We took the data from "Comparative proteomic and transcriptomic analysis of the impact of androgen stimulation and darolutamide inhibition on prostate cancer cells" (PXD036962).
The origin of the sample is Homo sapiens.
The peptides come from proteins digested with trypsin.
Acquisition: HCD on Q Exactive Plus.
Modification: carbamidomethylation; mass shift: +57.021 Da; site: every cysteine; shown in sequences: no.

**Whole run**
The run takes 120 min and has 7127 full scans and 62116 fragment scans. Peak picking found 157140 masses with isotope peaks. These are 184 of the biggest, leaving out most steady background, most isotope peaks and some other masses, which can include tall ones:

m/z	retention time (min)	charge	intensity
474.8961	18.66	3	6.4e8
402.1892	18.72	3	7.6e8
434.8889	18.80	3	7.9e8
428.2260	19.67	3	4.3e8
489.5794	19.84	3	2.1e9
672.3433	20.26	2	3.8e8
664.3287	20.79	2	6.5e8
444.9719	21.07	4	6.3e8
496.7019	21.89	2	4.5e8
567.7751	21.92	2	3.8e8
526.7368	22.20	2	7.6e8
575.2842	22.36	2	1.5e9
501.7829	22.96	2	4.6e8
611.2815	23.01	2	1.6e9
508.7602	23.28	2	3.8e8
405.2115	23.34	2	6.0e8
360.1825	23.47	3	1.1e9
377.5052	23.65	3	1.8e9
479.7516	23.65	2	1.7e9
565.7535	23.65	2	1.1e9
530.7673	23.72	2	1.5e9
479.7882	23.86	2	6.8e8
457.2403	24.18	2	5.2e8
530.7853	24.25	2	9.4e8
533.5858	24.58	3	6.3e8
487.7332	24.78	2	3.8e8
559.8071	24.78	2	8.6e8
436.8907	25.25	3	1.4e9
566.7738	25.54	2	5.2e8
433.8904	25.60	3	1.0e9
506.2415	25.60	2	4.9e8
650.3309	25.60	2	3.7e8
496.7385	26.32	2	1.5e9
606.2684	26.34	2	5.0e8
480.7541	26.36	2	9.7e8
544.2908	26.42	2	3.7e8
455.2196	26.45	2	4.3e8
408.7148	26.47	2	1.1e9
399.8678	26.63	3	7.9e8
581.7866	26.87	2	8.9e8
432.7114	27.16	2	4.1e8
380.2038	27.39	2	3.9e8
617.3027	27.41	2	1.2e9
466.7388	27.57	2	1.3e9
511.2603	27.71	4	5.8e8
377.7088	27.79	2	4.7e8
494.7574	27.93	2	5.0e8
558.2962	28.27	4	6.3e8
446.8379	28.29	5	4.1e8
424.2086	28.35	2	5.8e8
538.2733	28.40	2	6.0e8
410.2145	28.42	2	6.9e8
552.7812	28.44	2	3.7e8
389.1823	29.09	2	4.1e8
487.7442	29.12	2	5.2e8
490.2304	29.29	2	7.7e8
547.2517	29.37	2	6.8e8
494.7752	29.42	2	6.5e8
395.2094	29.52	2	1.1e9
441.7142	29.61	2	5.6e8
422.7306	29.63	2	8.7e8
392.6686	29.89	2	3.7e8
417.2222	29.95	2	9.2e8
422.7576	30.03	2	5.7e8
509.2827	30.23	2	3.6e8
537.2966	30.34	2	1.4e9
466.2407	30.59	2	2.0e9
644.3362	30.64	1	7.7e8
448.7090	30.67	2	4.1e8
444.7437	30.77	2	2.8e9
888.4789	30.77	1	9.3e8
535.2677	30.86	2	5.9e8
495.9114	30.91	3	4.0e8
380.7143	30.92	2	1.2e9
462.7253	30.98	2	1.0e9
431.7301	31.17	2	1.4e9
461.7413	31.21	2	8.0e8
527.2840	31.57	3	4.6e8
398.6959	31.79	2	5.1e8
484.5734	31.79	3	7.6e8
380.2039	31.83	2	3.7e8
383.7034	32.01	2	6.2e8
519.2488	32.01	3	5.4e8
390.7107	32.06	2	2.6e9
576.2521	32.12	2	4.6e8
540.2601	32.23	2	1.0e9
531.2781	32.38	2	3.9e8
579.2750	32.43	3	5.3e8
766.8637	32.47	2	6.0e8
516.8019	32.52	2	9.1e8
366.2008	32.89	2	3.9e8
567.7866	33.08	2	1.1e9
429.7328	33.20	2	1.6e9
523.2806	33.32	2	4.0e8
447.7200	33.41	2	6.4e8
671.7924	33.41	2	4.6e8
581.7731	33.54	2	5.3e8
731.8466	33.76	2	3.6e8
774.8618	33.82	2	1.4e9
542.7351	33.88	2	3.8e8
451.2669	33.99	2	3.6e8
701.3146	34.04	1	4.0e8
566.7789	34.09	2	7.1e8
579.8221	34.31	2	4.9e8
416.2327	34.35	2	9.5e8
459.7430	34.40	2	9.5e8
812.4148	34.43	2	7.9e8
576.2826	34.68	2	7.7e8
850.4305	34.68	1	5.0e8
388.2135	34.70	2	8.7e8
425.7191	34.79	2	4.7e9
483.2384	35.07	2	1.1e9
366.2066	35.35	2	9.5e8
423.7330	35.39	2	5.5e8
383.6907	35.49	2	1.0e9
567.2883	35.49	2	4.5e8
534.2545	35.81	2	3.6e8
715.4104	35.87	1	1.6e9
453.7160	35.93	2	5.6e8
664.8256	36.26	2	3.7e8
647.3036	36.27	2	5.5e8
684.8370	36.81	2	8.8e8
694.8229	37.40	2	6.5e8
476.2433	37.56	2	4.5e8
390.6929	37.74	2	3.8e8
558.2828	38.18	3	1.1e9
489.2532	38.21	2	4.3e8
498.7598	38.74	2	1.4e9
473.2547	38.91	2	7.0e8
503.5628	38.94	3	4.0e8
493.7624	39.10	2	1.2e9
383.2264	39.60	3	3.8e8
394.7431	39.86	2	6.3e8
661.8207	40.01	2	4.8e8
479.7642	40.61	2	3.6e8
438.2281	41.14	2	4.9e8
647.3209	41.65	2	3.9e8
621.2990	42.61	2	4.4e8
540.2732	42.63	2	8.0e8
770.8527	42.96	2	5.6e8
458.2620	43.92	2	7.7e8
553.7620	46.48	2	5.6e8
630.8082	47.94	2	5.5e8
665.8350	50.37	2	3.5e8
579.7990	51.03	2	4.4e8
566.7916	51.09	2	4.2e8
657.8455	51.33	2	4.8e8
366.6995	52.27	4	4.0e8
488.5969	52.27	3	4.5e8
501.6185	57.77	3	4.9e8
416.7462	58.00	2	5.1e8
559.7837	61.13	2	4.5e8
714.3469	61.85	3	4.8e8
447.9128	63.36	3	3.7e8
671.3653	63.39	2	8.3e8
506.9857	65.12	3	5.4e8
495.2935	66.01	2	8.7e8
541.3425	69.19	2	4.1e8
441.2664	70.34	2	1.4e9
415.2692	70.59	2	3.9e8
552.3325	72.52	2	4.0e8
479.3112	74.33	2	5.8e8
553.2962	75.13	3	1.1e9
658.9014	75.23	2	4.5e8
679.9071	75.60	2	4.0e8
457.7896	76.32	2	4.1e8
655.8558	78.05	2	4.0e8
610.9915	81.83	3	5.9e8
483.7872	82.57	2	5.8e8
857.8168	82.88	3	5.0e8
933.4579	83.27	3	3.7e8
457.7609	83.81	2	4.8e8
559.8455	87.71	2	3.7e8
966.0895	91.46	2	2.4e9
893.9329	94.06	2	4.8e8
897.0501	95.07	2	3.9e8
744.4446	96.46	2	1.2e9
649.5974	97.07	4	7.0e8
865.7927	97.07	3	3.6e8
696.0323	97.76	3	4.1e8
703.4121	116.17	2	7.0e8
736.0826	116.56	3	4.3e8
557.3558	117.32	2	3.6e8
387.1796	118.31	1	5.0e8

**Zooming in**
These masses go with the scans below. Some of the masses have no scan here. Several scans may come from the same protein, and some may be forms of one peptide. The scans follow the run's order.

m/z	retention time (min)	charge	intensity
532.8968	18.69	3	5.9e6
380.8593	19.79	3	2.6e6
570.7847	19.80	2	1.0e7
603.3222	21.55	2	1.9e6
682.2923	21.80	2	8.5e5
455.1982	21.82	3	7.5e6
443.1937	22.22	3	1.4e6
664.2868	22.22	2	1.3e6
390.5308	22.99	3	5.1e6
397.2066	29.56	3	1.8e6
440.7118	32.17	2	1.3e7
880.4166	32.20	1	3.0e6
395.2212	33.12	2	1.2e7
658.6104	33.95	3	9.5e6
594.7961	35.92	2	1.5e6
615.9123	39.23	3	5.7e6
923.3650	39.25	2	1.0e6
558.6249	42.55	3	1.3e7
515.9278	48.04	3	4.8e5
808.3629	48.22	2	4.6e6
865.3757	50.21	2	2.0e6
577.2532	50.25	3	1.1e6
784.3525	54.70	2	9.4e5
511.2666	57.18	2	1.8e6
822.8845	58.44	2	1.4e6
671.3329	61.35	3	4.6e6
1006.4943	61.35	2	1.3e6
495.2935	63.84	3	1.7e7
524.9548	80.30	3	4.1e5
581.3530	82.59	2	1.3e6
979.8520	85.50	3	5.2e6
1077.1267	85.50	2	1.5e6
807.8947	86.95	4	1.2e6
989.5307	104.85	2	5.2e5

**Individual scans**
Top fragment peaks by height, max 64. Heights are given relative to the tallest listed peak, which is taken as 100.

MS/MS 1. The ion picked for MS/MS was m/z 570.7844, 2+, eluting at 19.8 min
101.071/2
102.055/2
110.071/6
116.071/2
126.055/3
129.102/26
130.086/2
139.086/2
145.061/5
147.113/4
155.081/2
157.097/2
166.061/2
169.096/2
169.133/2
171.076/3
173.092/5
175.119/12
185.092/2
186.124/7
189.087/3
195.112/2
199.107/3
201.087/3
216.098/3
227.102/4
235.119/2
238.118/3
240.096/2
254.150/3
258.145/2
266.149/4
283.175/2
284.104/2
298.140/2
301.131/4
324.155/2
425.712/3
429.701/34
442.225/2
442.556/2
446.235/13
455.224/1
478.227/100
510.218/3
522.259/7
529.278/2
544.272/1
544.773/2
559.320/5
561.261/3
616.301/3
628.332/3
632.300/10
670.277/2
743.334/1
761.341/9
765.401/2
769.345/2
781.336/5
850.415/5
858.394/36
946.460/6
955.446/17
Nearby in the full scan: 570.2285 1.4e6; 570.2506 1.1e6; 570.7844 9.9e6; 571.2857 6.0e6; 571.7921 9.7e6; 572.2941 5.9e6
Putative peptide: GKPPEADGVDR
Confidence: 0.99
Source protein: Tight junction protein 1 (TJP1, Q07157)
What each peak is:
m/z 175.119: y1
m/z 446.235: y4
m/z 561.261: y5
m/z 632.300: y6
m/z 761.341: y7
m/z 858.394: y8
m/z 429.701: y8++
m/z 955.446: y9
m/z 478.227: y9++
m/z 186.124: b2
m/z 283.175: b3
m/z 743.334: y7-H2O
m/z 169.096: b2-NH3
m/z 266.149: b3-NH3
m/z 129.102: int(GV-CO)
m/z 157.097: int(GV)
m/z 173.092: int(EA-CO)
m/z 195.112: int(PP)
m/z 199.107: int(PE-CO)
m/z 201.087: int(EA)
m/z 227.102: int(PE)
m/z 298.140: int(PEA)
m/z 324.155: int(PPE)
m/z 510.218: int(PPEAD)
m/z 102.055: imm E

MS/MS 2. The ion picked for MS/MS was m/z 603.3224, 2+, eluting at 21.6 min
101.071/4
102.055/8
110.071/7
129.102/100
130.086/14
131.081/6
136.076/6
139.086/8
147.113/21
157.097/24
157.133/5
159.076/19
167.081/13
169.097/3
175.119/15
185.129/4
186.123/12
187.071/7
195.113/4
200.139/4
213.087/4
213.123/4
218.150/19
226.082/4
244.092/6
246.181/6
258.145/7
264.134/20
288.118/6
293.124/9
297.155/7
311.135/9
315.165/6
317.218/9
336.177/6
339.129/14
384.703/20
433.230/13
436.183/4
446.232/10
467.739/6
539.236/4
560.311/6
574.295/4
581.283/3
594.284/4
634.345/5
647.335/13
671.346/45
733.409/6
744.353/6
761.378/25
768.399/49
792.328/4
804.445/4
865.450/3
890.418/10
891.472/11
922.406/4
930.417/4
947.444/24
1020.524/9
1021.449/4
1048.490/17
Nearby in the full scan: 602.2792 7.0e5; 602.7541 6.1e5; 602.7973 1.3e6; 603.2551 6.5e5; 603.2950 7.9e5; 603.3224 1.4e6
Putative peptide: GKESAVASTEVK
Confidence: 0.90
Source protein: Histone deacetylase 4 (HDAC4, P56524)
What each peak is:
m/z 147.113: y1
m/z 246.181: y2
m/z 634.345: y6
m/z 733.409: y7
m/z 804.445: y8
m/z 891.472: y9
m/z 1020.524: y10
m/z 186.123: b2
m/z 315.165: b3
m/z 129.102: y1-H2O
m/z 130.086: y1-NH3
m/z 169.097: b2-NH3
m/z 297.155: b3-H2O
m/z 102.055: imm E

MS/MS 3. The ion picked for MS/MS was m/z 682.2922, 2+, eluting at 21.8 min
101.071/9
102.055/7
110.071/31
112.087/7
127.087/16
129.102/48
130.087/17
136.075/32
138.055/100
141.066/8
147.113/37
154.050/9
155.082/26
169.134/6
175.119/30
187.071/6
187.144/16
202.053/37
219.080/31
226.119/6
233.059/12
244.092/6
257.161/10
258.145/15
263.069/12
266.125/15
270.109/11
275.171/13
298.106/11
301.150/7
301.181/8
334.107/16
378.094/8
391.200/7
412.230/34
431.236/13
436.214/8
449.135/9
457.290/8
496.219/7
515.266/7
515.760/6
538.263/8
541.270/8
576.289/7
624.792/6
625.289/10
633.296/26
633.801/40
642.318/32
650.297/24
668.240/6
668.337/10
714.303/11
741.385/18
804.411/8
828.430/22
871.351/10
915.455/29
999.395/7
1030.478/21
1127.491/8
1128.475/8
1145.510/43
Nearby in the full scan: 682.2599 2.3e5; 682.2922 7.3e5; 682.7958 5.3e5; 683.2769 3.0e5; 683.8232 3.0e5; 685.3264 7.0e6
Putative peptide: AM(ox)DDSSVTEHQK
Confidence: 0.99
Source protein: Carnitine O-acetyltransferase (CRAT, P43155)
What each peak is:
m/z 147.113: y1
m/z 275.171: y2
m/z 412.230: y3
m/z 541.270: y4
m/z 642.318: y5
m/z 741.385: y6
m/z 828.430: y7
m/z 915.455: y8
m/z 1030.478: y9
m/z 1145.510: y10
m/z 219.080: b2
m/z 334.107: b3
m/z 449.135: b4
m/z 129.102: y1-H2O
m/z 130.087: y1-NH3
m/z 257.161: y2-H2O
m/z 258.145: y2-NH3
m/z 625.289: y5-NH3
m/z 1127.491: y10-H2O
m/z 1128.475: y10-NH3
m/z 155.082: b2-CH4SO
m/z 270.109: b3-CH4SO
m/z 650.297: p-CH4SO++
m/z 378.094: int(M(ox)DD)
m/z 101.071: imm Q
m/z 102.055: imm E
m/z 110.071: imm H

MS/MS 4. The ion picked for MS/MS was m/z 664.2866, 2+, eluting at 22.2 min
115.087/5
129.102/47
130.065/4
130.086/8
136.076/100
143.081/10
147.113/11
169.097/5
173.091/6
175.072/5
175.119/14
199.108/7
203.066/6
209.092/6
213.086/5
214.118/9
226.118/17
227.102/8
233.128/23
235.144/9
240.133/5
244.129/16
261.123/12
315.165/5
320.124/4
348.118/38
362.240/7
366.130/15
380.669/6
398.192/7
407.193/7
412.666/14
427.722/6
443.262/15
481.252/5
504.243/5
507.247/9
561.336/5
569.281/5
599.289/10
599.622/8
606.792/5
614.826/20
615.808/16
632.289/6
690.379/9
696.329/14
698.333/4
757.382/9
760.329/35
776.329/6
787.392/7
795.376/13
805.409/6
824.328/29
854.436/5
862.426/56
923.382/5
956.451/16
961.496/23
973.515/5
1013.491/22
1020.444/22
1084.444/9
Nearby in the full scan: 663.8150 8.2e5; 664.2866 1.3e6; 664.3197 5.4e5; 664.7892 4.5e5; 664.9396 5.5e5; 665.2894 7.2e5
Putative peptide: KDPYPEEM(ox)M(ox)R
Confidence: 0.90
Source protein: Tight junction protein 1 (TJP1, Q07157)
What each peak is:
m/z 175.119: y1
m/z 824.328: y6
m/z 412.666: y6++
m/z 1084.444: y8
m/z 244.129: b2
m/z 504.243: b4
m/z 760.329: y6-CH4SO
m/z 380.669: y6-CH4SO++
m/z 1020.444: y8-CH4SO
m/z 226.118: b2-H2O
m/z 227.102: b2-NH3
m/z 632.289: p-CH4SO++
m/z 136.076: imm Y

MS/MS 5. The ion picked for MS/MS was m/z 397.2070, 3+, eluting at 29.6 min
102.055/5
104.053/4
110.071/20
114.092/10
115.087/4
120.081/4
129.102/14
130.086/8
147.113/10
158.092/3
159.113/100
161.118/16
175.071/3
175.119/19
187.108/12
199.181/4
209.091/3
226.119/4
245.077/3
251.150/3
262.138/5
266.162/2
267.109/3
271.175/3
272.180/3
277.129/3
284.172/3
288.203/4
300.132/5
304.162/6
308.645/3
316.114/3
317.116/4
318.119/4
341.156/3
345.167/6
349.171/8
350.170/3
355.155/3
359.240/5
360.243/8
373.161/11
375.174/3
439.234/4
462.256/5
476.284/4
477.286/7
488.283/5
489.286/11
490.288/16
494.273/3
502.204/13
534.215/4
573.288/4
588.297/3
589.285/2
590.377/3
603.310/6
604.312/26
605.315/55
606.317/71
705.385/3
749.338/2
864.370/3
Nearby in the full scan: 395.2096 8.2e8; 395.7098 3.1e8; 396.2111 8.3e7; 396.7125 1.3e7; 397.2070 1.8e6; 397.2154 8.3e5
Putative peptide: LLVDSKDDER
Confidence: 0.90
Source protein: Gem-associated protein 2 (GEMIN2, O14893)
What each peak is:
m/z 175.119: y1
m/z 304.162: y2
m/z 534.215: y4
m/z 749.338: y6
m/z 375.174: y6++
m/z 864.370: y7
m/z 158.092: y1-NH3
m/z 199.181: a2
m/z 102.055: imm E

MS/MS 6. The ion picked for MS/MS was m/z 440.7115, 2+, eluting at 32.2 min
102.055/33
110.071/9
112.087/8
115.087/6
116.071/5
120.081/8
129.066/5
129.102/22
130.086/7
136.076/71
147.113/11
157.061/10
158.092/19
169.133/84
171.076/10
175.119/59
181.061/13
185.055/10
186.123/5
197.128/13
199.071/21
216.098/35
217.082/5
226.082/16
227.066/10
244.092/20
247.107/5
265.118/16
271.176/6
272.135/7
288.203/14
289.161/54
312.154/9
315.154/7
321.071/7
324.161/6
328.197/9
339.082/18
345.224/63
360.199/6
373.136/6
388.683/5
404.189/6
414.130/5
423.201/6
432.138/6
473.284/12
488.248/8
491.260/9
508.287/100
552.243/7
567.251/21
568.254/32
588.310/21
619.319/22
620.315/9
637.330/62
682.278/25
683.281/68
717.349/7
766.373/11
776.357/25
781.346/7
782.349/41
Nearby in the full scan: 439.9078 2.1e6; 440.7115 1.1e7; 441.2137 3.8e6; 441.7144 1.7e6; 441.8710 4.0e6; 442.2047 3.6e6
Putative peptide: NEEYGLR
Confidence: 0.99
Source protein: Tight junction protein 1 (TJP1, Q07157) (or a close relative)
What each peak is:
m/z 175.119: y1
m/z 288.203: y2
m/z 345.224: y3
m/z 508.287: y4
m/z 637.330: y5
m/z 766.373: y6
m/z 244.092: b2
m/z 373.136: b3
m/z 158.092: y1-NH3
m/z 271.176: y2-NH3
m/z 328.197: y3-NH3
m/z 491.260: y4-NH3
m/z 619.319: y5-H2O
m/z 226.082: b2-H2O
m/z 227.066: b2-NH3
m/z 216.098: a2
m/z 102.055: imm E
m/z 112.087: imm R-NH3
m/z 136.076: imm Y

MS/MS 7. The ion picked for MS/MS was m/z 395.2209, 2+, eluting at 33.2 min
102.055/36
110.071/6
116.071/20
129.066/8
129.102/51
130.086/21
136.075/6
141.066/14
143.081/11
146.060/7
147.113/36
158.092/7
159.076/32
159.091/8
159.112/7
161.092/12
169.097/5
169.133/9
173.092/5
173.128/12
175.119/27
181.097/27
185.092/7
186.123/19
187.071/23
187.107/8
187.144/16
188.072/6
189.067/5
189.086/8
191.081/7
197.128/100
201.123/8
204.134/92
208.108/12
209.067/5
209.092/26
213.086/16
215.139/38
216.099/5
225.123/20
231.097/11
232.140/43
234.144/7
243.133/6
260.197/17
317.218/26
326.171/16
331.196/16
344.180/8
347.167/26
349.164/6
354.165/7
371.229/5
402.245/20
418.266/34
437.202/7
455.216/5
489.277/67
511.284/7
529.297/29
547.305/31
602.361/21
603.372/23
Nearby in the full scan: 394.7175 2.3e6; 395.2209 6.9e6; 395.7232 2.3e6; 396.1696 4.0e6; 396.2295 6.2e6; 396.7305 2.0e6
Putative peptide: ELETLGK
Confidence: 0.99
Source protein: rRNA-processing protein UTP23 homolog (UTP23, Q9BRU9)
What each peak is:
m/z 147.113: y1
m/z 204.134: y2
m/z 317.218: y3
m/z 418.266: y4
m/z 547.305: y5
m/z 243.133: b2
m/z 129.102: y1-H2O
m/z 130.086: y1-NH3
m/z 186.123: y2-H2O
m/z 187.107: y2-NH3
m/z 201.123: y4-NH3++
m/z 529.297: y5-H2O
m/z 225.123: b2-H2O
m/z 354.165: b3-H2O
m/z 455.216: b4-H2O
m/z 102.055: a1
m/z 215.139: a2
m/z 344.180: a3

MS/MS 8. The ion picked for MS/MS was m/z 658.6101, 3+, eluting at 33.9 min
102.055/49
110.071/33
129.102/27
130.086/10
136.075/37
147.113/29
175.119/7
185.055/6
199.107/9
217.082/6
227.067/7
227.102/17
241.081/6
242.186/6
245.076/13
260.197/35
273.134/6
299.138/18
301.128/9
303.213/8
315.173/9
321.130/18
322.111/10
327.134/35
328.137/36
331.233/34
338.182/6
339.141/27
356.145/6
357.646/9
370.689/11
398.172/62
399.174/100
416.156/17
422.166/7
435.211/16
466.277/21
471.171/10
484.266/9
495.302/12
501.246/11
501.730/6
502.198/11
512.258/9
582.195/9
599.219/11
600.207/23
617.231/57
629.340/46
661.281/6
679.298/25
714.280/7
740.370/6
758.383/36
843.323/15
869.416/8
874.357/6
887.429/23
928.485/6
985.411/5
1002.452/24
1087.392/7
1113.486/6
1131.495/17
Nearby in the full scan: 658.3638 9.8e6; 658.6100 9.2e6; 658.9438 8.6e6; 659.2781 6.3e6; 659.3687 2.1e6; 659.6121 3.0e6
Putative peptide: SNHYDPEEDEEYYRK
Confidence: 0.99
Source protein: Tight junction protein 1 (TJP1, Q07157)
What each peak is:
m/z 147.113: y1
m/z 303.213: y2
m/z 466.277: y3
m/z 629.340: y4
m/z 315.173: y4++
m/z 758.383: y5
m/z 887.429: y6
m/z 1002.452: y7
m/z 501.730: y7++
m/z 1131.495: y8
m/z 679.298: y10++
m/z 339.141: b3
m/z 617.231: b5
m/z 714.280: b6
m/z 357.646: b6++
m/z 843.323: b7
m/z 422.166: b7++
m/z 1087.392: b9
m/z 129.102: y1-H2O
m/z 130.086: y1-NH3
m/z 740.370: y5-H2O
m/z 370.689: y5-H2O++
m/z 869.416: y6-H2O
m/z 435.211: y6-H2O++
m/z 1113.486: y8-H2O
m/z 185.055: b2-NH3
m/z 321.130: b3-H2O
m/z 322.111: b3-NH3
m/z 599.219: b5-H2O
m/z 600.207: b5-NH3
m/z 199.107: int(PE-CO)
m/z 217.082: int(ED-CO)
m/z 227.067: int(ED-H2O)
m/z 227.102: int(PE)
m/z 245.076: int(ED)
m/z 273.134: int(HY-CO)
m/z 299.138: int(YY-CO)
m/z 301.128: int(HY)
m/z 327.134: int(YY)
m/z 356.145: int(PEE)
m/z 416.156: int(HYD)
m/z 471.171: int(DPEE)
m/z 102.055: imm E
m/z 110.071: imm H
m/z 136.075: imm Y

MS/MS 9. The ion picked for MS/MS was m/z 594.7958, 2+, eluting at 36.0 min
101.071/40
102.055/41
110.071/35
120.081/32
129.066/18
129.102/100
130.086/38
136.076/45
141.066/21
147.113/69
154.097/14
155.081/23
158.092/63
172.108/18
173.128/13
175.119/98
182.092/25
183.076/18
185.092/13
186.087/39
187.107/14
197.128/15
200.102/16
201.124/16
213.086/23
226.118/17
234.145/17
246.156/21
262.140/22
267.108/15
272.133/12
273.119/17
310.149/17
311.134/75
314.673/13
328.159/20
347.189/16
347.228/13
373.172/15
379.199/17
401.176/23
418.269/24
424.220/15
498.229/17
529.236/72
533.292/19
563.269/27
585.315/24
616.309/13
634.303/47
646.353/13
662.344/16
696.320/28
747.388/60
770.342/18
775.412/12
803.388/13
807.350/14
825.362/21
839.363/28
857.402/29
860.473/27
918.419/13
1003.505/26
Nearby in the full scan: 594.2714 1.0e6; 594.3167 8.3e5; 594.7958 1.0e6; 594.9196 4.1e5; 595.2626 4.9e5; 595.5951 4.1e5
Putative peptide: NAGGGGLEN(deam)ALSK
Confidence: 0.99
Source protein: Immunity-related GTPase family Q protein (IRGQ, Q8WZA9)
What each peak is:
m/z 147.113: y1
m/z 234.145: y2
m/z 347.228: y3
m/z 418.269: y4
m/z 533.292: y5
m/z 662.344: y6
m/z 775.412: y7
m/z 1003.505: y11
m/z 186.087: b2
m/z 129.102: y1-H2O
m/z 130.086: y1-NH3
m/z 158.092: a2
m/z 102.055: imm E

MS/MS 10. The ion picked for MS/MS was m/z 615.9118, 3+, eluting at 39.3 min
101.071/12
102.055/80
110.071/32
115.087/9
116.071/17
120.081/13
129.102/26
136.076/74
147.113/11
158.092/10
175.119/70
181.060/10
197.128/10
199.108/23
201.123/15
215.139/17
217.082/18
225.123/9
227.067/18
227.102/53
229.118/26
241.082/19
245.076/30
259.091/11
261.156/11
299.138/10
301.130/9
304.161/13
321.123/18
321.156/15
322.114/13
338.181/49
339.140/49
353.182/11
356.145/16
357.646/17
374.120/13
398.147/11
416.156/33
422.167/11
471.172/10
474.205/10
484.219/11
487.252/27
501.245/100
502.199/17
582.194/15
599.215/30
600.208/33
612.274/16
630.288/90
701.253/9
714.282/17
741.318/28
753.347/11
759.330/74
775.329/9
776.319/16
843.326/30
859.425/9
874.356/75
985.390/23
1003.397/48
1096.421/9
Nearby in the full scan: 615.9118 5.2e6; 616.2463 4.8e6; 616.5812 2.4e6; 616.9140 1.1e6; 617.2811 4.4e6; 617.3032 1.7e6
Relative to scan 8, this peptide measures about 128.09 Da lighter. Shared peaks include that scan's b3, b6, b6++, b7 and b7++. Moved by the same mass: scan 8's y2 to 175.119 (y1 here), y3 to 338.181 (y2 here), y4 to 501.245 (y3 here), y5 to 630.288 (y4 here), y6 to 759.330 (y5 here).
Putative peptide: SNHYDPEEDEEYYR
Confidence: 0.99
Source protein: Tight junction protein 1 (TJP1, Q07157)
What each peak is:
m/z 175.119: y1
m/z 338.181: y2
m/z 501.245: y3
m/z 630.288: y4
m/z 759.330: y5
m/z 874.356: y6
m/z 1003.397: y7
m/z 339.140: b3
m/z 502.199: b4
m/z 714.282: b6
m/z 357.646: b6++
m/z 843.326: b7
m/z 422.167: b7++
m/z 158.092: y1-NH3
m/z 321.156: y2-NH3
m/z 484.219: y3-NH3
m/z 612.274: y4-H2O
m/z 741.318: y5-H2O
m/z 985.390: y7-H2O
m/z 322.114: b3-NH3
m/z 599.215: b5-H2O
m/z 600.208: b5-NH3
m/z 474.205: a4
m/z 199.108: int(PE-CO)
m/z 217.082: int(ED-CO)
m/z 227.067: int(ED-H2O)
m/z 227.102: int(PE)
m/z 241.082: int(EE-H2O)
m/z 245.076: int(ED)
m/z 259.091: int(EE)
m/z 301.130: int(HY)
m/z 356.145: int(PEE)
m/z 374.120: int(EED)
m/z 416.156: int(HYD)
m/z 471.172: int(DPEE)
m/z 102.055: imm E
m/z 110.071: imm H
m/z 136.076: imm Y

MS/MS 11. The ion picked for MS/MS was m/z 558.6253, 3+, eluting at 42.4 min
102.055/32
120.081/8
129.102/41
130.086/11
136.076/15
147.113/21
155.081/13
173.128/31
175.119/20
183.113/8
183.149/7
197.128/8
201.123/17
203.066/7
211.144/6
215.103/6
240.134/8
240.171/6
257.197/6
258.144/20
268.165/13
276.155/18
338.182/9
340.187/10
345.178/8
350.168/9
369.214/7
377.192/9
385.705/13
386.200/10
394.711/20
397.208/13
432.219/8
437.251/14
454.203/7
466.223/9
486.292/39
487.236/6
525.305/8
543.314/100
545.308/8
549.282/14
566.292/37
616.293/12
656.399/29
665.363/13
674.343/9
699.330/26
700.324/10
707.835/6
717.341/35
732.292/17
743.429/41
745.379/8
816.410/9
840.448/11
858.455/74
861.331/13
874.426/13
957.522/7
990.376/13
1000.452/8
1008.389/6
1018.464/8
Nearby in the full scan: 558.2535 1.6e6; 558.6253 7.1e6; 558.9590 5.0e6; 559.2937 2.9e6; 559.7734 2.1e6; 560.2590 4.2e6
Putative peptide: KKDDETVDSLGPLEK
Confidence: 0.99
Source protein: Cell division cycle protein 23 homolog (CDC23, Q9UJX2)
What each peak is:
m/z 147.113: y1
m/z 276.155: y2
m/z 486.292: y4
m/z 543.314: y5
m/z 656.399: y6
m/z 743.429: y7
m/z 858.455: y8
m/z 957.522: y9
m/z 257.197: b2
m/z 129.102: b2++
m/z 616.293: b5
m/z 717.341: b6
m/z 816.410: b7
m/z 466.223: b8++
m/z 1018.464: b9
m/z 130.086: y1-NH3
m/z 258.144: y2-H2O
m/z 525.305: y5-H2O
m/z 840.448: y8-H2O
m/z 240.171: b2-NH3
m/z 699.330: b6-H2O
m/z 350.168: b6-H2O++
m/z 1000.452: b9-H2O
m/z 155.081: int(GP)
m/z 173.128: int(TV-CO)
m/z 183.113: int(TV-H2O)
m/z 183.149: int(PL-CO)
m/z 201.123: int(TV)
m/z 203.066: int(DS)
m/z 211.144: int(PL)
m/z 215.103: int(VD)
m/z 268.165: int(LGP)
m/z 340.187: int(PLE)
m/z 397.208: int(GPLE)
m/z 102.055: imm E
Likely also present: EEGRYDEEVEVYR (3+), giving y1 175.119, y2 338.182, y3 437.251, y4 566.292, y5 665.363, b8 1008.389

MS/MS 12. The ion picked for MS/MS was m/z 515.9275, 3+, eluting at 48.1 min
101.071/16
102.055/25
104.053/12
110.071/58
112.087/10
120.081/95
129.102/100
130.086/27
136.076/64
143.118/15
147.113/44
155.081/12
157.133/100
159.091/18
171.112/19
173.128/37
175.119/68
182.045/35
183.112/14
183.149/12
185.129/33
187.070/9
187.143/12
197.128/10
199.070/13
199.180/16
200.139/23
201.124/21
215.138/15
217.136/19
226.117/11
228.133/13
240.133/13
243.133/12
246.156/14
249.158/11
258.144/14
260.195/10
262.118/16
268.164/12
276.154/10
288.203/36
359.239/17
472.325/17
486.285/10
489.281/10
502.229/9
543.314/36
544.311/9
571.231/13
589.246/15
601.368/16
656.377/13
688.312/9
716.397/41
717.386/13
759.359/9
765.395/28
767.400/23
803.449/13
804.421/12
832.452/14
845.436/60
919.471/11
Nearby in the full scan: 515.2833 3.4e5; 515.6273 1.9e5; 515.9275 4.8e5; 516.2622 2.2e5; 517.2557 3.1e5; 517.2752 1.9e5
Against scan 11, this peptide measures about 128.09 Da lighter. Recurring here: that scan's y1, y2, y4 and y5. Shifted by that mass: that scan's b6 to 589.246 (b5 here), b7 to 688.312 (b6 here).
Putative peptide: KDDETVDSLGPLEK
Confidence: 0.90
Source protein: Cell division cycle protein 23 homolog (CDC23, Q9UJX2)
What each peak is:
m/z 147.113: y1
m/z 276.154: y2
m/z 486.285: y4
m/z 543.314: y5
m/z 589.246: b5
m/z 688.312: b6
m/z 502.229: b9++
m/z 129.102: y1-H2O
m/z 130.086: y1-NH3
m/z 258.144: y2-H2O
m/z 226.117: b2-H2O
m/z 571.231: b5-H2O
m/z 102.055: imm E

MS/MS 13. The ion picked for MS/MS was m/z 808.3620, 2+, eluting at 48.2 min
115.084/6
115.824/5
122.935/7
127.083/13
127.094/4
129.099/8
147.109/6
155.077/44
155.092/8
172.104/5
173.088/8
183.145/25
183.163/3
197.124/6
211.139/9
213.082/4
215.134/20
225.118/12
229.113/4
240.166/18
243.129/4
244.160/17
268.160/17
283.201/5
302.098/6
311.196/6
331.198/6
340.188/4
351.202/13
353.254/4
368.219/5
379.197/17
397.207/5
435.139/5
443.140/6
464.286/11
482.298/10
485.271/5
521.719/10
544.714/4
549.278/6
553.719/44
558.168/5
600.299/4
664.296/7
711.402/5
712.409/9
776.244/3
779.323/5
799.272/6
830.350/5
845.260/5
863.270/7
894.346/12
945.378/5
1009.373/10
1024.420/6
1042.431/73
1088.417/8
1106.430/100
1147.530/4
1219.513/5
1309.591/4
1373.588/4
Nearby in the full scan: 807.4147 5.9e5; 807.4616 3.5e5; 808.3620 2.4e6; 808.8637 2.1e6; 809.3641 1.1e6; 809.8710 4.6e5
Putative peptide: ELGPLPDDDDM(ox)ASPK
Confidence: 0.99
Source protein: Protein polybromo-1 (PBRM1, Q86U86)
What each peak is:
m/z 331.198: y3
m/z 664.296: y6
m/z 779.323: y7
m/z 894.346: y8
m/z 1009.373: y9
m/z 1106.430: y10
m/z 553.719: y10++
m/z 1219.513: y11
m/z 1373.588: y13
m/z 397.207: b4
m/z 485.271: y5-CH4SO
m/z 600.299: y6-CH4SO
m/z 830.350: y8-CH4SO
m/z 945.378: y9-CH4SO
m/z 1042.431: y10-CH4SO
m/z 1088.417: y10-H2O
m/z 521.719: y10-CH4SO++
m/z 544.714: y10-H2O++
m/z 1309.591: y13-CH4SO
m/z 379.197: b4-H2O
m/z 443.140: int(PDDD)
m/z 558.168: int(PDDDD)

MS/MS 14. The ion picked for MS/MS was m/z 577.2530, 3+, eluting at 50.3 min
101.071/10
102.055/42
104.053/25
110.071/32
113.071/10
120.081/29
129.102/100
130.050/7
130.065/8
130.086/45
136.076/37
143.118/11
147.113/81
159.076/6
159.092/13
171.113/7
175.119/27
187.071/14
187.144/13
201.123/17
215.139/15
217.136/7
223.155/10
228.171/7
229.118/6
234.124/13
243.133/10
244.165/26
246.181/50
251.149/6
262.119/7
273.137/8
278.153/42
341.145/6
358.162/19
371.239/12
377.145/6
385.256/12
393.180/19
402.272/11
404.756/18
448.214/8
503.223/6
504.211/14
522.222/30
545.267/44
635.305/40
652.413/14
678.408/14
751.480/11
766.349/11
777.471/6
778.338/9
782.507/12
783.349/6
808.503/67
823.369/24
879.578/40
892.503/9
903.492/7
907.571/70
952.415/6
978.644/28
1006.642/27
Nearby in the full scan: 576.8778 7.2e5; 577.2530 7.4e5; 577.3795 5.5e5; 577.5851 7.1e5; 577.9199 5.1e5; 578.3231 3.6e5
Putative peptide: NDKYAGEEGMIEDMK
Confidence: 0.99
Source protein: Protein polybromo-1 (PBRM1, Q86U86)
What each peak is:
m/z 147.113: y1
m/z 278.153: y2
m/z 393.180: y3
m/z 522.222: y4
m/z 635.305: y5
m/z 766.349: y6
m/z 823.369: y7
m/z 952.415: y8
m/z 778.338: b7
m/z 129.102: y1-H2O
m/z 130.086: y1-NH3
m/z 341.145: b3-NH3
m/z 503.223: b4-H2O
m/z 504.211: b4-NH3
m/z 358.162: int(IED)
m/z 102.055: imm E
m/z 104.053: imm M
m/z 136.076: imm Y
Likely also present: TLRPALVGVVK (2+), giving b2 215.139, y2 246.181, b3 371.239, y4 402.272, b6 652.413, b7 751.480, y8 782.507, b8 808.503, b9 907.571, b10 1006.642

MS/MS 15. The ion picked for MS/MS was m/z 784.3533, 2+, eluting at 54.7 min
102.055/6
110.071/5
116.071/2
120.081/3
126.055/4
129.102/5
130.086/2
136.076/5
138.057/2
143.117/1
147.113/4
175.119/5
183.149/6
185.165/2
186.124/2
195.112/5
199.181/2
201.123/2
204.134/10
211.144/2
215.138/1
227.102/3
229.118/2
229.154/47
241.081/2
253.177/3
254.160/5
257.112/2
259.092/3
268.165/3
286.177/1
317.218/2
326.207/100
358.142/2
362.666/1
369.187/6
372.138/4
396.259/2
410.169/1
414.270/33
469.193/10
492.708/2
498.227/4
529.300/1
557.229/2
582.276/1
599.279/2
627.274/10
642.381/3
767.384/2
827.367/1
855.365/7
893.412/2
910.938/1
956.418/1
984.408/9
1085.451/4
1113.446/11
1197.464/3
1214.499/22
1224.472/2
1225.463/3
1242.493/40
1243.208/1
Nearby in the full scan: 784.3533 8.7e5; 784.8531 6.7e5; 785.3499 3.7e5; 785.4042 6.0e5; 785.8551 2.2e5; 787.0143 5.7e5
Putative peptide: RPDEEPMEEEPPL
Confidence: 0.99
Source protein: Histone deacetylase 4 (HDAC4, P56524)
What each peak is:
m/z 229.154: y2
m/z 326.207: y3
m/z 254.160: b2
m/z 369.187: b3
m/z 498.227: b4
m/z 627.274: b5
m/z 362.666: b6++
m/z 855.365: b7
m/z 984.408: b8
m/z 492.708: b8++
m/z 1113.446: b9
m/z 557.229: b9++
m/z 1242.493: b10
m/z 211.144: y2-H2O
m/z 1224.472: b10-H2O
m/z 1225.463: b10-NH3
m/z 599.279: a5
m/z 827.367: a7
m/z 956.418: a8
m/z 1085.451: a9
m/z 1214.499: a10
m/z 195.112: int(PP)
m/z 227.102: int(EP)
m/z 241.081: int(EE-H2O)
m/z 259.092: int(EE)
m/z 358.142: int(EPM)
m/z 102.055: imm E

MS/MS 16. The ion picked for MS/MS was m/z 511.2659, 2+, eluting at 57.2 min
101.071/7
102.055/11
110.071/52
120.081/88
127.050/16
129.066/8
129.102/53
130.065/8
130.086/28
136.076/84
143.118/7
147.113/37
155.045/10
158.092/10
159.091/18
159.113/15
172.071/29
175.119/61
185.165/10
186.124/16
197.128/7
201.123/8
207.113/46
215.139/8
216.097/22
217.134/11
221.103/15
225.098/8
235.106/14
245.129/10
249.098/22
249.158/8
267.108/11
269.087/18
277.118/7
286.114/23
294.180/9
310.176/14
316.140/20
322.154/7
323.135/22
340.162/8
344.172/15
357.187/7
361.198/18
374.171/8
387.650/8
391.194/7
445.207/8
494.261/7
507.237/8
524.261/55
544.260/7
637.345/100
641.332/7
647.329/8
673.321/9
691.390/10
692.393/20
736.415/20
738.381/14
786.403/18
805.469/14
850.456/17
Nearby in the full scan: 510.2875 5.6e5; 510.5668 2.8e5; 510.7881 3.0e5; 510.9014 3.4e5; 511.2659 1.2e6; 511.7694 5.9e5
Putative peptide: GNNVLYWR
Confidence: 0.99
Source protein: Endosome/lysosome-associated apoptosis and autophagy regulator 1 (ELAPOR1, Q6UXG2)
What each peak is:
m/z 175.119: y1
m/z 361.198: y2
m/z 524.261: y3
m/z 637.345: y4
m/z 736.415: y5
m/z 850.456: y6
m/z 172.071: b2
m/z 286.114: b3
m/z 158.092: y1-NH3
m/z 344.172: y2-NH3
m/z 507.237: y3-NH3
m/z 155.045: b2-NH3
m/z 269.087: b3-NH3
m/z 136.076: imm Y
m/z 159.091: imm W

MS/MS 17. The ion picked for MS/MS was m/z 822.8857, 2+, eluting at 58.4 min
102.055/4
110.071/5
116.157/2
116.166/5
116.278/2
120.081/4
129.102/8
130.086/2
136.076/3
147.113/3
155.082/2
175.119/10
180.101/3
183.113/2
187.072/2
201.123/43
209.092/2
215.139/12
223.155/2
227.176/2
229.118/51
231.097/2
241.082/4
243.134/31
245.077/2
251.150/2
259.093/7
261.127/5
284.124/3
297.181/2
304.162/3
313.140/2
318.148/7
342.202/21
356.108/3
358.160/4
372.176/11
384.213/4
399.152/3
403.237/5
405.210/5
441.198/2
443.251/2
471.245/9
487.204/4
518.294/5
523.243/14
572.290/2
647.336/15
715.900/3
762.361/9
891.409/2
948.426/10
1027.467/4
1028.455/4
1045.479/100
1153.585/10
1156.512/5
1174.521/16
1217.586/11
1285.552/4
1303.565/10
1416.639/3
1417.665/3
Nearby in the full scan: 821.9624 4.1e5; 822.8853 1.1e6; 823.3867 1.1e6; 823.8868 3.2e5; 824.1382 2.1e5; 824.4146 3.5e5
Putative peptide: DILEEPGEDELTER
Confidence: 0.99
Source protein: Two pore channel protein 2 (TPCN2, Q8NHX9)
What each peak is:
m/z 175.119: y1
m/z 304.162: y2
m/z 405.210: y3
m/z 518.294: y4
m/z 647.336: y5
m/z 762.361: y6
m/z 891.409: y7
m/z 948.426: y8
m/z 1045.479: y9
m/z 523.243: y9++
m/z 1174.521: y10
m/z 1303.565: y11
m/z 1416.639: y12
m/z 229.118: b2
m/z 342.202: b3
m/z 471.245: b4
m/z 1027.467: y9-H2O
m/z 1028.455: y9-NH3
m/z 1156.512: y10-H2O
m/z 1285.552: y11-H2O
m/z 201.123: a2
m/z 443.251: a4
m/z 155.082: int(PG)
m/z 187.072: int(GE)
m/z 215.139: int(LT)
m/z 227.176: int(IL)
m/z 231.097: int(TE)
m/z 241.082: int(EE-H2O)
m/z 243.134: int(LE)
m/z 245.077: int(ED)
m/z 259.093: int(EE)
m/z 284.124: int(EPG)
m/z 358.160: int(DEL)
m/z 372.176: int(LEE)
m/z 399.152: int(PGED)
m/z 487.204: int(EDEL)
m/z 102.055: imm E

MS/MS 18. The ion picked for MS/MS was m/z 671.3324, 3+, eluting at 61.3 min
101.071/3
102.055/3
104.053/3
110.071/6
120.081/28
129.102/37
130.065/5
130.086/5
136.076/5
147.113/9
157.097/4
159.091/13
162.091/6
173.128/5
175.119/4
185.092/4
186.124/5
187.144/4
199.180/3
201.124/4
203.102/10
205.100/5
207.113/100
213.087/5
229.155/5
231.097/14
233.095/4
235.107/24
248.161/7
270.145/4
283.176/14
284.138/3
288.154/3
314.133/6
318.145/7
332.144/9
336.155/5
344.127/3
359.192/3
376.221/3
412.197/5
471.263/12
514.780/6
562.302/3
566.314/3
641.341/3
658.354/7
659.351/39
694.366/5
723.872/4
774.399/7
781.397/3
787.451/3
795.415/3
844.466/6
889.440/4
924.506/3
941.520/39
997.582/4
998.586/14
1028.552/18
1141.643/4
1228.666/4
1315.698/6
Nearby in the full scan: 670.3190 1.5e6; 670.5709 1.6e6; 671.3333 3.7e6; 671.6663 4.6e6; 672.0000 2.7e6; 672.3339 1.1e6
Putative peptide: SFTETMSSLSPGKPWQTK
Confidence: 0.99
Source protein: MYG1 exonuclease (MYG1, Q9HB07)
What each peak is:
m/z 147.113: y1
m/z 248.161: y2
m/z 376.221: y3
m/z 562.302: y4
m/z 659.351: y5
m/z 787.451: y6
m/z 844.466: y7
m/z 941.520: y8
m/z 471.263: y8++
m/z 1028.552: y9
m/z 514.780: y9++
m/z 1141.643: y10
m/z 1228.666: y11
m/z 1315.698: y12
m/z 658.354: y12++
m/z 723.872: y13++
m/z 774.399: y14++
m/z 889.440: y16++
m/z 235.107: b2
m/z 336.155: b3
m/z 129.102: y1-H2O
m/z 130.086: y1-NH3
m/z 359.192: y3-NH3
m/z 641.341: y5-H2O
m/z 318.145: b3-H2O
m/z 207.113: a2
m/z 157.097: int(SP-CO)
m/z 173.128: int(SL-CO)
m/z 185.092: int(SP)
m/z 186.124: int(GK)
m/z 201.124: int(SL)
m/z 203.102: int(TE-CO)
m/z 205.100: int(TM-CO)
m/z 213.087: int(TE-H2O)
m/z 231.097: int(TE)
m/z 233.095: int(TM)
m/z 270.145: int(SSL-H2O)
m/z 283.176: int(PGK)
m/z 284.138: int(PW)
m/z 288.154: int(SSL)
m/z 314.133: int(TET-H2O)
m/z 332.144: int(TET)
m/z 412.197: int(PWQ)
m/z 694.366: int(PGKPWQ)
m/z 101.071: imm Q
m/z 102.055: imm E
m/z 104.053: imm M
m/z 120.081: imm F
m/z 159.091: imm W

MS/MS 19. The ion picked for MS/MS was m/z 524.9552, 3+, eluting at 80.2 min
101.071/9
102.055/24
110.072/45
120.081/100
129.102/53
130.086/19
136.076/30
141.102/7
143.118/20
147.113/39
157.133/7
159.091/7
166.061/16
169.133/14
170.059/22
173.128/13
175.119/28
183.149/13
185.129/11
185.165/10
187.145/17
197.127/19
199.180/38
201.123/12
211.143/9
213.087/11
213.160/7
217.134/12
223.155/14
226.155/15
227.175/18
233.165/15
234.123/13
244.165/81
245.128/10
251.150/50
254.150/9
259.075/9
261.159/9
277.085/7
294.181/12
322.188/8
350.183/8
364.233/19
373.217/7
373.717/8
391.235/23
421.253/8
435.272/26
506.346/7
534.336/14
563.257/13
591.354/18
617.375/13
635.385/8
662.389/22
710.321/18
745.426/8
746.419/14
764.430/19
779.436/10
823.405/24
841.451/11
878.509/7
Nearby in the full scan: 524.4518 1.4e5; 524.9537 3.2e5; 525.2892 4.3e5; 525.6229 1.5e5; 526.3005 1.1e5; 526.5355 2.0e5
Putative peptide: IHLAVTEM(ox)ASLFPK
Confidence: 0.99
Source protein: ARF GTPase-activating protein GIT1 (GIT1, Q9Y2X7)
What each peak is:
m/z 147.113: y1
m/z 244.165: y2
m/z 391.235: y3
m/z 591.354: y5
m/z 662.389: y6
m/z 251.150: b2
m/z 364.233: b3
m/z 435.272: b4
m/z 534.336: b5
m/z 635.385: b6
m/z 764.430: b7
m/z 129.102: y1-H2O
m/z 130.086: y1-NH3
m/z 226.155: y2-H2O
m/z 745.426: y7-CH4SO
m/z 617.375: b6-H2O
m/z 746.419: b7-H2O
m/z 373.717: b7-H2O++
m/z 223.155: a2
m/z 506.346: a5
m/z 157.133: int(LA-CO)
m/z 173.128: int(VT-CO)
m/z 185.129: int(LA)
m/z 201.123: int(VT)
m/z 217.134: int(FP-CO)
m/z 233.165: int(LF-CO)
m/z 245.128: int(FP)
m/z 259.075: int(EM(ox)-H2O)
m/z 261.159: int(LF)
m/z 277.085: int(EM(ox))
m/z 322.188: int(HLA)
m/z 421.253: int(HLAV)
m/z 102.055: imm E
m/z 110.072: imm H
m/z 120.081: imm F

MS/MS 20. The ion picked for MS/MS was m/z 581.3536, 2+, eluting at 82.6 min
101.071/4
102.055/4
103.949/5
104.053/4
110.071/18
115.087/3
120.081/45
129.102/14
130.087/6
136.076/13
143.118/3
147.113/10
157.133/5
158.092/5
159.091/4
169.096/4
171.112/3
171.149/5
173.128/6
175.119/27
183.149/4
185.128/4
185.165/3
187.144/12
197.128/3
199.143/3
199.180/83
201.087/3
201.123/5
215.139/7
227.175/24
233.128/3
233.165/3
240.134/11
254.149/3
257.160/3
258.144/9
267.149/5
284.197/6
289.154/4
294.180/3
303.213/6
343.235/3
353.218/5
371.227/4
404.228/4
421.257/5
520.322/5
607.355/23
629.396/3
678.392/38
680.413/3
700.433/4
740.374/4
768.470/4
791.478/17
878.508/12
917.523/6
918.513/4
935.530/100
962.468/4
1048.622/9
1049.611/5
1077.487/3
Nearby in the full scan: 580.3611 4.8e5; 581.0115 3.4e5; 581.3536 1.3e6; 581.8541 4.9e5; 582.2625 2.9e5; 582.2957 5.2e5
Putative peptide: LLGSLASVFVR
Confidence: 0.99
Source protein: Histone deacetylase 4 (HDAC4, P56524)
What each peak is:
m/z 175.119: y1
m/z 421.257: y3
m/z 520.322: y4
m/z 607.355: y5
m/z 678.392: y6
m/z 791.478: y7
m/z 878.508: y8
m/z 935.530: y9
m/z 1048.622: y10
m/z 227.175: b2
m/z 284.197: b3
m/z 371.227: b4
m/z 158.092: y1-NH3
m/z 257.160: y2-NH3
m/z 404.228: y3-NH3
m/z 917.523: y9-H2O
m/z 353.218: b4-H2O
m/z 199.180: a2
m/z 343.235: a4
m/z 143.118: int(LG-CO)
m/z 157.133: int(LA-CO)
m/z 171.112: int(LG)
m/z 173.128: int(SL-CO)
m/z 185.128: int(LA)
m/z 201.123: int(SL)
m/z 240.134: int(LGS-H2O)
m/z 258.144: int(LGS)
m/z 120.081: imm F

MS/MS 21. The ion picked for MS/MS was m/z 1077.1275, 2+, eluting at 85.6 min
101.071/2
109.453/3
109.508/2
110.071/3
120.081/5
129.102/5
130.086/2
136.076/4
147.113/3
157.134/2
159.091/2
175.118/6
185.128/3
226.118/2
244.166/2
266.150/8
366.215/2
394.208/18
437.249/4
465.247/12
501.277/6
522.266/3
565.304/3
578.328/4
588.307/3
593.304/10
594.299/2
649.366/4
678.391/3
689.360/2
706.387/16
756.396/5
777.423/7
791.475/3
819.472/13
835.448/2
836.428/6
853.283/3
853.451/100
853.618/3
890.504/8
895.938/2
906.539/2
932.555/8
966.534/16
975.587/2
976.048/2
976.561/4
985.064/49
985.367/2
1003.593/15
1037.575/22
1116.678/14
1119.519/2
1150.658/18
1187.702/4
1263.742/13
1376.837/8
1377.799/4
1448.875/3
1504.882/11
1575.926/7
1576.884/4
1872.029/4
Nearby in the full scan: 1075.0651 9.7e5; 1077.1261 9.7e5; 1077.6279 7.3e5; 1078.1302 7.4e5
Putative peptide: ALPPAQAGALLLALPPASPSAAR
Confidence: 0.99
Source protein: Immunity-related GTPase family Q protein (IRGQ, Q8WZA9)
What each peak is:
m/z 175.118: y1
m/z 501.277: y5
m/z 588.307: y6
m/z 756.396: y8
m/z 853.451: y9
m/z 966.534: y10
m/z 1037.575: y11
m/z 1150.658: y12
m/z 1263.742: y13
m/z 1376.837: y14
m/z 1504.882: y16
m/z 1575.926: y17
m/z 985.064: y21++
m/z 185.128: b2
m/z 578.328: b6
m/z 649.366: b7
m/z 706.387: b8
m/z 777.423: b9
m/z 890.504: b10
m/z 1003.593: b11
m/z 1116.678: b12
m/z 1187.702: b13
m/z 835.448: y9-H2O
m/z 836.428: y9-NH3
m/z 976.048: y21-H2O++
m/z 689.360: b8-NH3
m/z 157.134: a2
m/z 678.391: a8
m/z 266.150: int(PPA)
m/z 394.208: int(PPAQ)
m/z 465.247: int(PPAQA)
m/z 522.266: int(PPAQAG)
m/z 101.071: imm Q

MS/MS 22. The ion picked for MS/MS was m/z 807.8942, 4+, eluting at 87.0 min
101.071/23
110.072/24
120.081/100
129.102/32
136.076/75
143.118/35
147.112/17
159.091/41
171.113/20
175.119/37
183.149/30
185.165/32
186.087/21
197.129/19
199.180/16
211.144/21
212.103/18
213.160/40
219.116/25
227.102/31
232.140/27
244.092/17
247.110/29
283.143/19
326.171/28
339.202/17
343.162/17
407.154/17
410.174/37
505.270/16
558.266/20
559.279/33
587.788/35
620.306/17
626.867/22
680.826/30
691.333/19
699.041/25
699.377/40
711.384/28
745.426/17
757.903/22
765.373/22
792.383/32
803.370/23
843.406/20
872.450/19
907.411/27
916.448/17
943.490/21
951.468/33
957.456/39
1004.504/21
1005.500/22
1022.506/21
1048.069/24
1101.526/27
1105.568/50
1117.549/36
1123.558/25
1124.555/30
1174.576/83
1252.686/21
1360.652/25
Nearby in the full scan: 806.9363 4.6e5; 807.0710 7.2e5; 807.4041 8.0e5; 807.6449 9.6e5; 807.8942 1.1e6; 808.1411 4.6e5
Putative peptide: unknown

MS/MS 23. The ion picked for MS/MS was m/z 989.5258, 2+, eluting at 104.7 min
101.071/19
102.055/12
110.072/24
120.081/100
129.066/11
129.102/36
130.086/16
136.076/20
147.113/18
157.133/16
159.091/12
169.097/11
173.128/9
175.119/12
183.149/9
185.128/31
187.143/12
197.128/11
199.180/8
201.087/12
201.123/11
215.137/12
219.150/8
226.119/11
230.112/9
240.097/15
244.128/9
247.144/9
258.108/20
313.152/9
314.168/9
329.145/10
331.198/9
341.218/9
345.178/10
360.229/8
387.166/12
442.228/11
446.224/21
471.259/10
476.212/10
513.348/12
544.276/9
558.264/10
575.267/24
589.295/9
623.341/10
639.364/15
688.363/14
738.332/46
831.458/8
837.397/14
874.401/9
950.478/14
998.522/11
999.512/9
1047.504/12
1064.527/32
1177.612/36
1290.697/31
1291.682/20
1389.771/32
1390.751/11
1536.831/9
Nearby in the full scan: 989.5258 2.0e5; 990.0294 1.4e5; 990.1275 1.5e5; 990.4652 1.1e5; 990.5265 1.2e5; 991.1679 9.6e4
Putative peptide: LAEQFVLLNLVYETTD(-h2o)K
Confidence: 0.85
Other contenders: other, 0.15
Source protein: Anterior gradient protein 2 homolog (AGR2, O95994)
What each peak is:
m/z 147.113: y1
m/z 244.128: y2
m/z 345.178: y3
m/z 446.224: y4
m/z 575.267: y5
m/z 738.332: y6
m/z 837.397: y7
m/z 950.478: y8
m/z 1064.527: y9
m/z 1177.612: y10
m/z 1290.697: y11
m/z 1389.771: y12
m/z 1536.831: y13
m/z 185.128: b2
m/z 314.168: b3
m/z 442.228: b4
m/z 589.295: b5
m/z 688.363: b6
m/z 129.102: y1-H2O
m/z 130.086: y1-NH3
m/z 226.119: y2-H2O
m/z 1047.504: y9-NH3
m/z 157.133: a2
m/z 201.087: int(AE)
m/z 219.150: int(FV-CO)
m/z 230.112: int(EQ-CO)
m/z 240.097: int(EQ-H2O)
m/z 247.144: int(FV)
m/z 258.108: int(EQ)
m/z 329.145: int(AEQ)
m/z 341.218: int(LLN)
m/z 360.229: int(FVL)
m/z 476.212: int(AEQF)
m/z 101.071: imm Q
m/z 102.055: imm E
m/z 120.081: imm F
m/z 136.076: imm Y

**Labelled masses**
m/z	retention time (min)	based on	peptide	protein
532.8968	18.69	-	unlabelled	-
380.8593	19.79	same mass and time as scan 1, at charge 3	GKPPEADGVDR	TJP1
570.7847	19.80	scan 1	GKPPEADGVDR	TJP1
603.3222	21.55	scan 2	GKESAVASTEVK	HDAC4
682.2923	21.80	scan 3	AM(ox)DDSSVTEHQK	CRAT
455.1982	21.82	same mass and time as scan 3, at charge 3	AM(ox)DDSSVTEHQK	CRAT
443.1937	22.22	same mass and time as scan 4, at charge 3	KDPYPEEM(ox)M(ox)R	TJP1
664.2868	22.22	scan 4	KDPYPEEM(ox)M(ox)R	TJP1
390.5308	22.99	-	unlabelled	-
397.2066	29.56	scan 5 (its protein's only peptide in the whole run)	LLVDSKDDER	GEMIN2 (rests on one peptide)
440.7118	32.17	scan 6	NEEYGLR	TJP1 (or a close relative)
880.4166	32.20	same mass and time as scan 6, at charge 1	NEEYGLR	TJP1 (or a close relative)
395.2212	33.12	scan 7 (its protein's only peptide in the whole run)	ELETLGK	UTP23 (rests on one peptide)
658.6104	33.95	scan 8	SNHYDPEEDEEYYRK	TJP1
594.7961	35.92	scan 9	NAGGGGLEN(deam)ALSK	IRGQ
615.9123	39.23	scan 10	SNHYDPEEDEEYYR	TJP1
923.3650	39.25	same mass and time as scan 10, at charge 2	SNHYDPEEDEEYYR	TJP1
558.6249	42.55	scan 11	KKDDETVDSLGPLEK	CDC23
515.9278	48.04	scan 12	KDDETVDSLGPLEK	CDC23
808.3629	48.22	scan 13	ELGPLPDDDDM(ox)ASPK	PBRM1
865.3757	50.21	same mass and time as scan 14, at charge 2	NDKYAGEEGMIEDMK	PBRM1
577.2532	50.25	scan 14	NDKYAGEEGMIEDMK	PBRM1
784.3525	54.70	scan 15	RPDEEPMEEEPPL	HDAC4
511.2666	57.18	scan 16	GNNVLYWR	ELAPOR1
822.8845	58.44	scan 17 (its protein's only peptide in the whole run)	DILEEPGEDELTER	TPCN2 (rests on one peptide)
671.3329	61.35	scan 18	SFTETMSSLSPGKPWQTK	MYG1
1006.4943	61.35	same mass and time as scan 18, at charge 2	SFTETMSSLSPGKPWQTK	MYG1
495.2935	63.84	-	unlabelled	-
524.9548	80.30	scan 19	IHLAVTEM(ox)ASLFPK	GIT1
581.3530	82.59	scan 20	LLGSLASVFVR	HDAC4
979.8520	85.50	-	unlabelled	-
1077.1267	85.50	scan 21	ALPPAQAGALLLALPPASPSAAR	IRGQ
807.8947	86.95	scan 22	unlabelled	-
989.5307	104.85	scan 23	LAEQFVLLNLVYETTD(-h2o)K	AGR2

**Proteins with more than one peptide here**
- Scans 1, 4, 6, 8 and 10: 5 peptides of Tight junction protein 1 (TJP1, Q07157). These scans cover residues 195-201, 1005-1014, 1343-1357 and 1402-1412 of its 1748 residues. 1 of the peptides could also come from a close relative.
- Scans 2, 15 and 20: 3 peptides of Histone deacetylase 4 (HDAC4, P56524). These scans cover residues 161-172, 738-748 and 1072-1084 of its 1084 residues.
- Scans 9 and 21: 2 peptides of Immunity-related GTPase family Q protein (IRGQ, Q8WZA9). These scans cover residues 356-368 and 449-471 of its 623 residues.
- Scans 11 and 12: 2 peptides of Cell division cycle protein 23 homolog (CDC23, Q9UJX2). These scans cover residues 129-143 of its 597 residues.
- Scans 13 and 14: 2 peptides of Protein polybromo-1 (PBRM1, Q86U86). These scans cover residues 577-591 and 624-638 of its 1689 residues.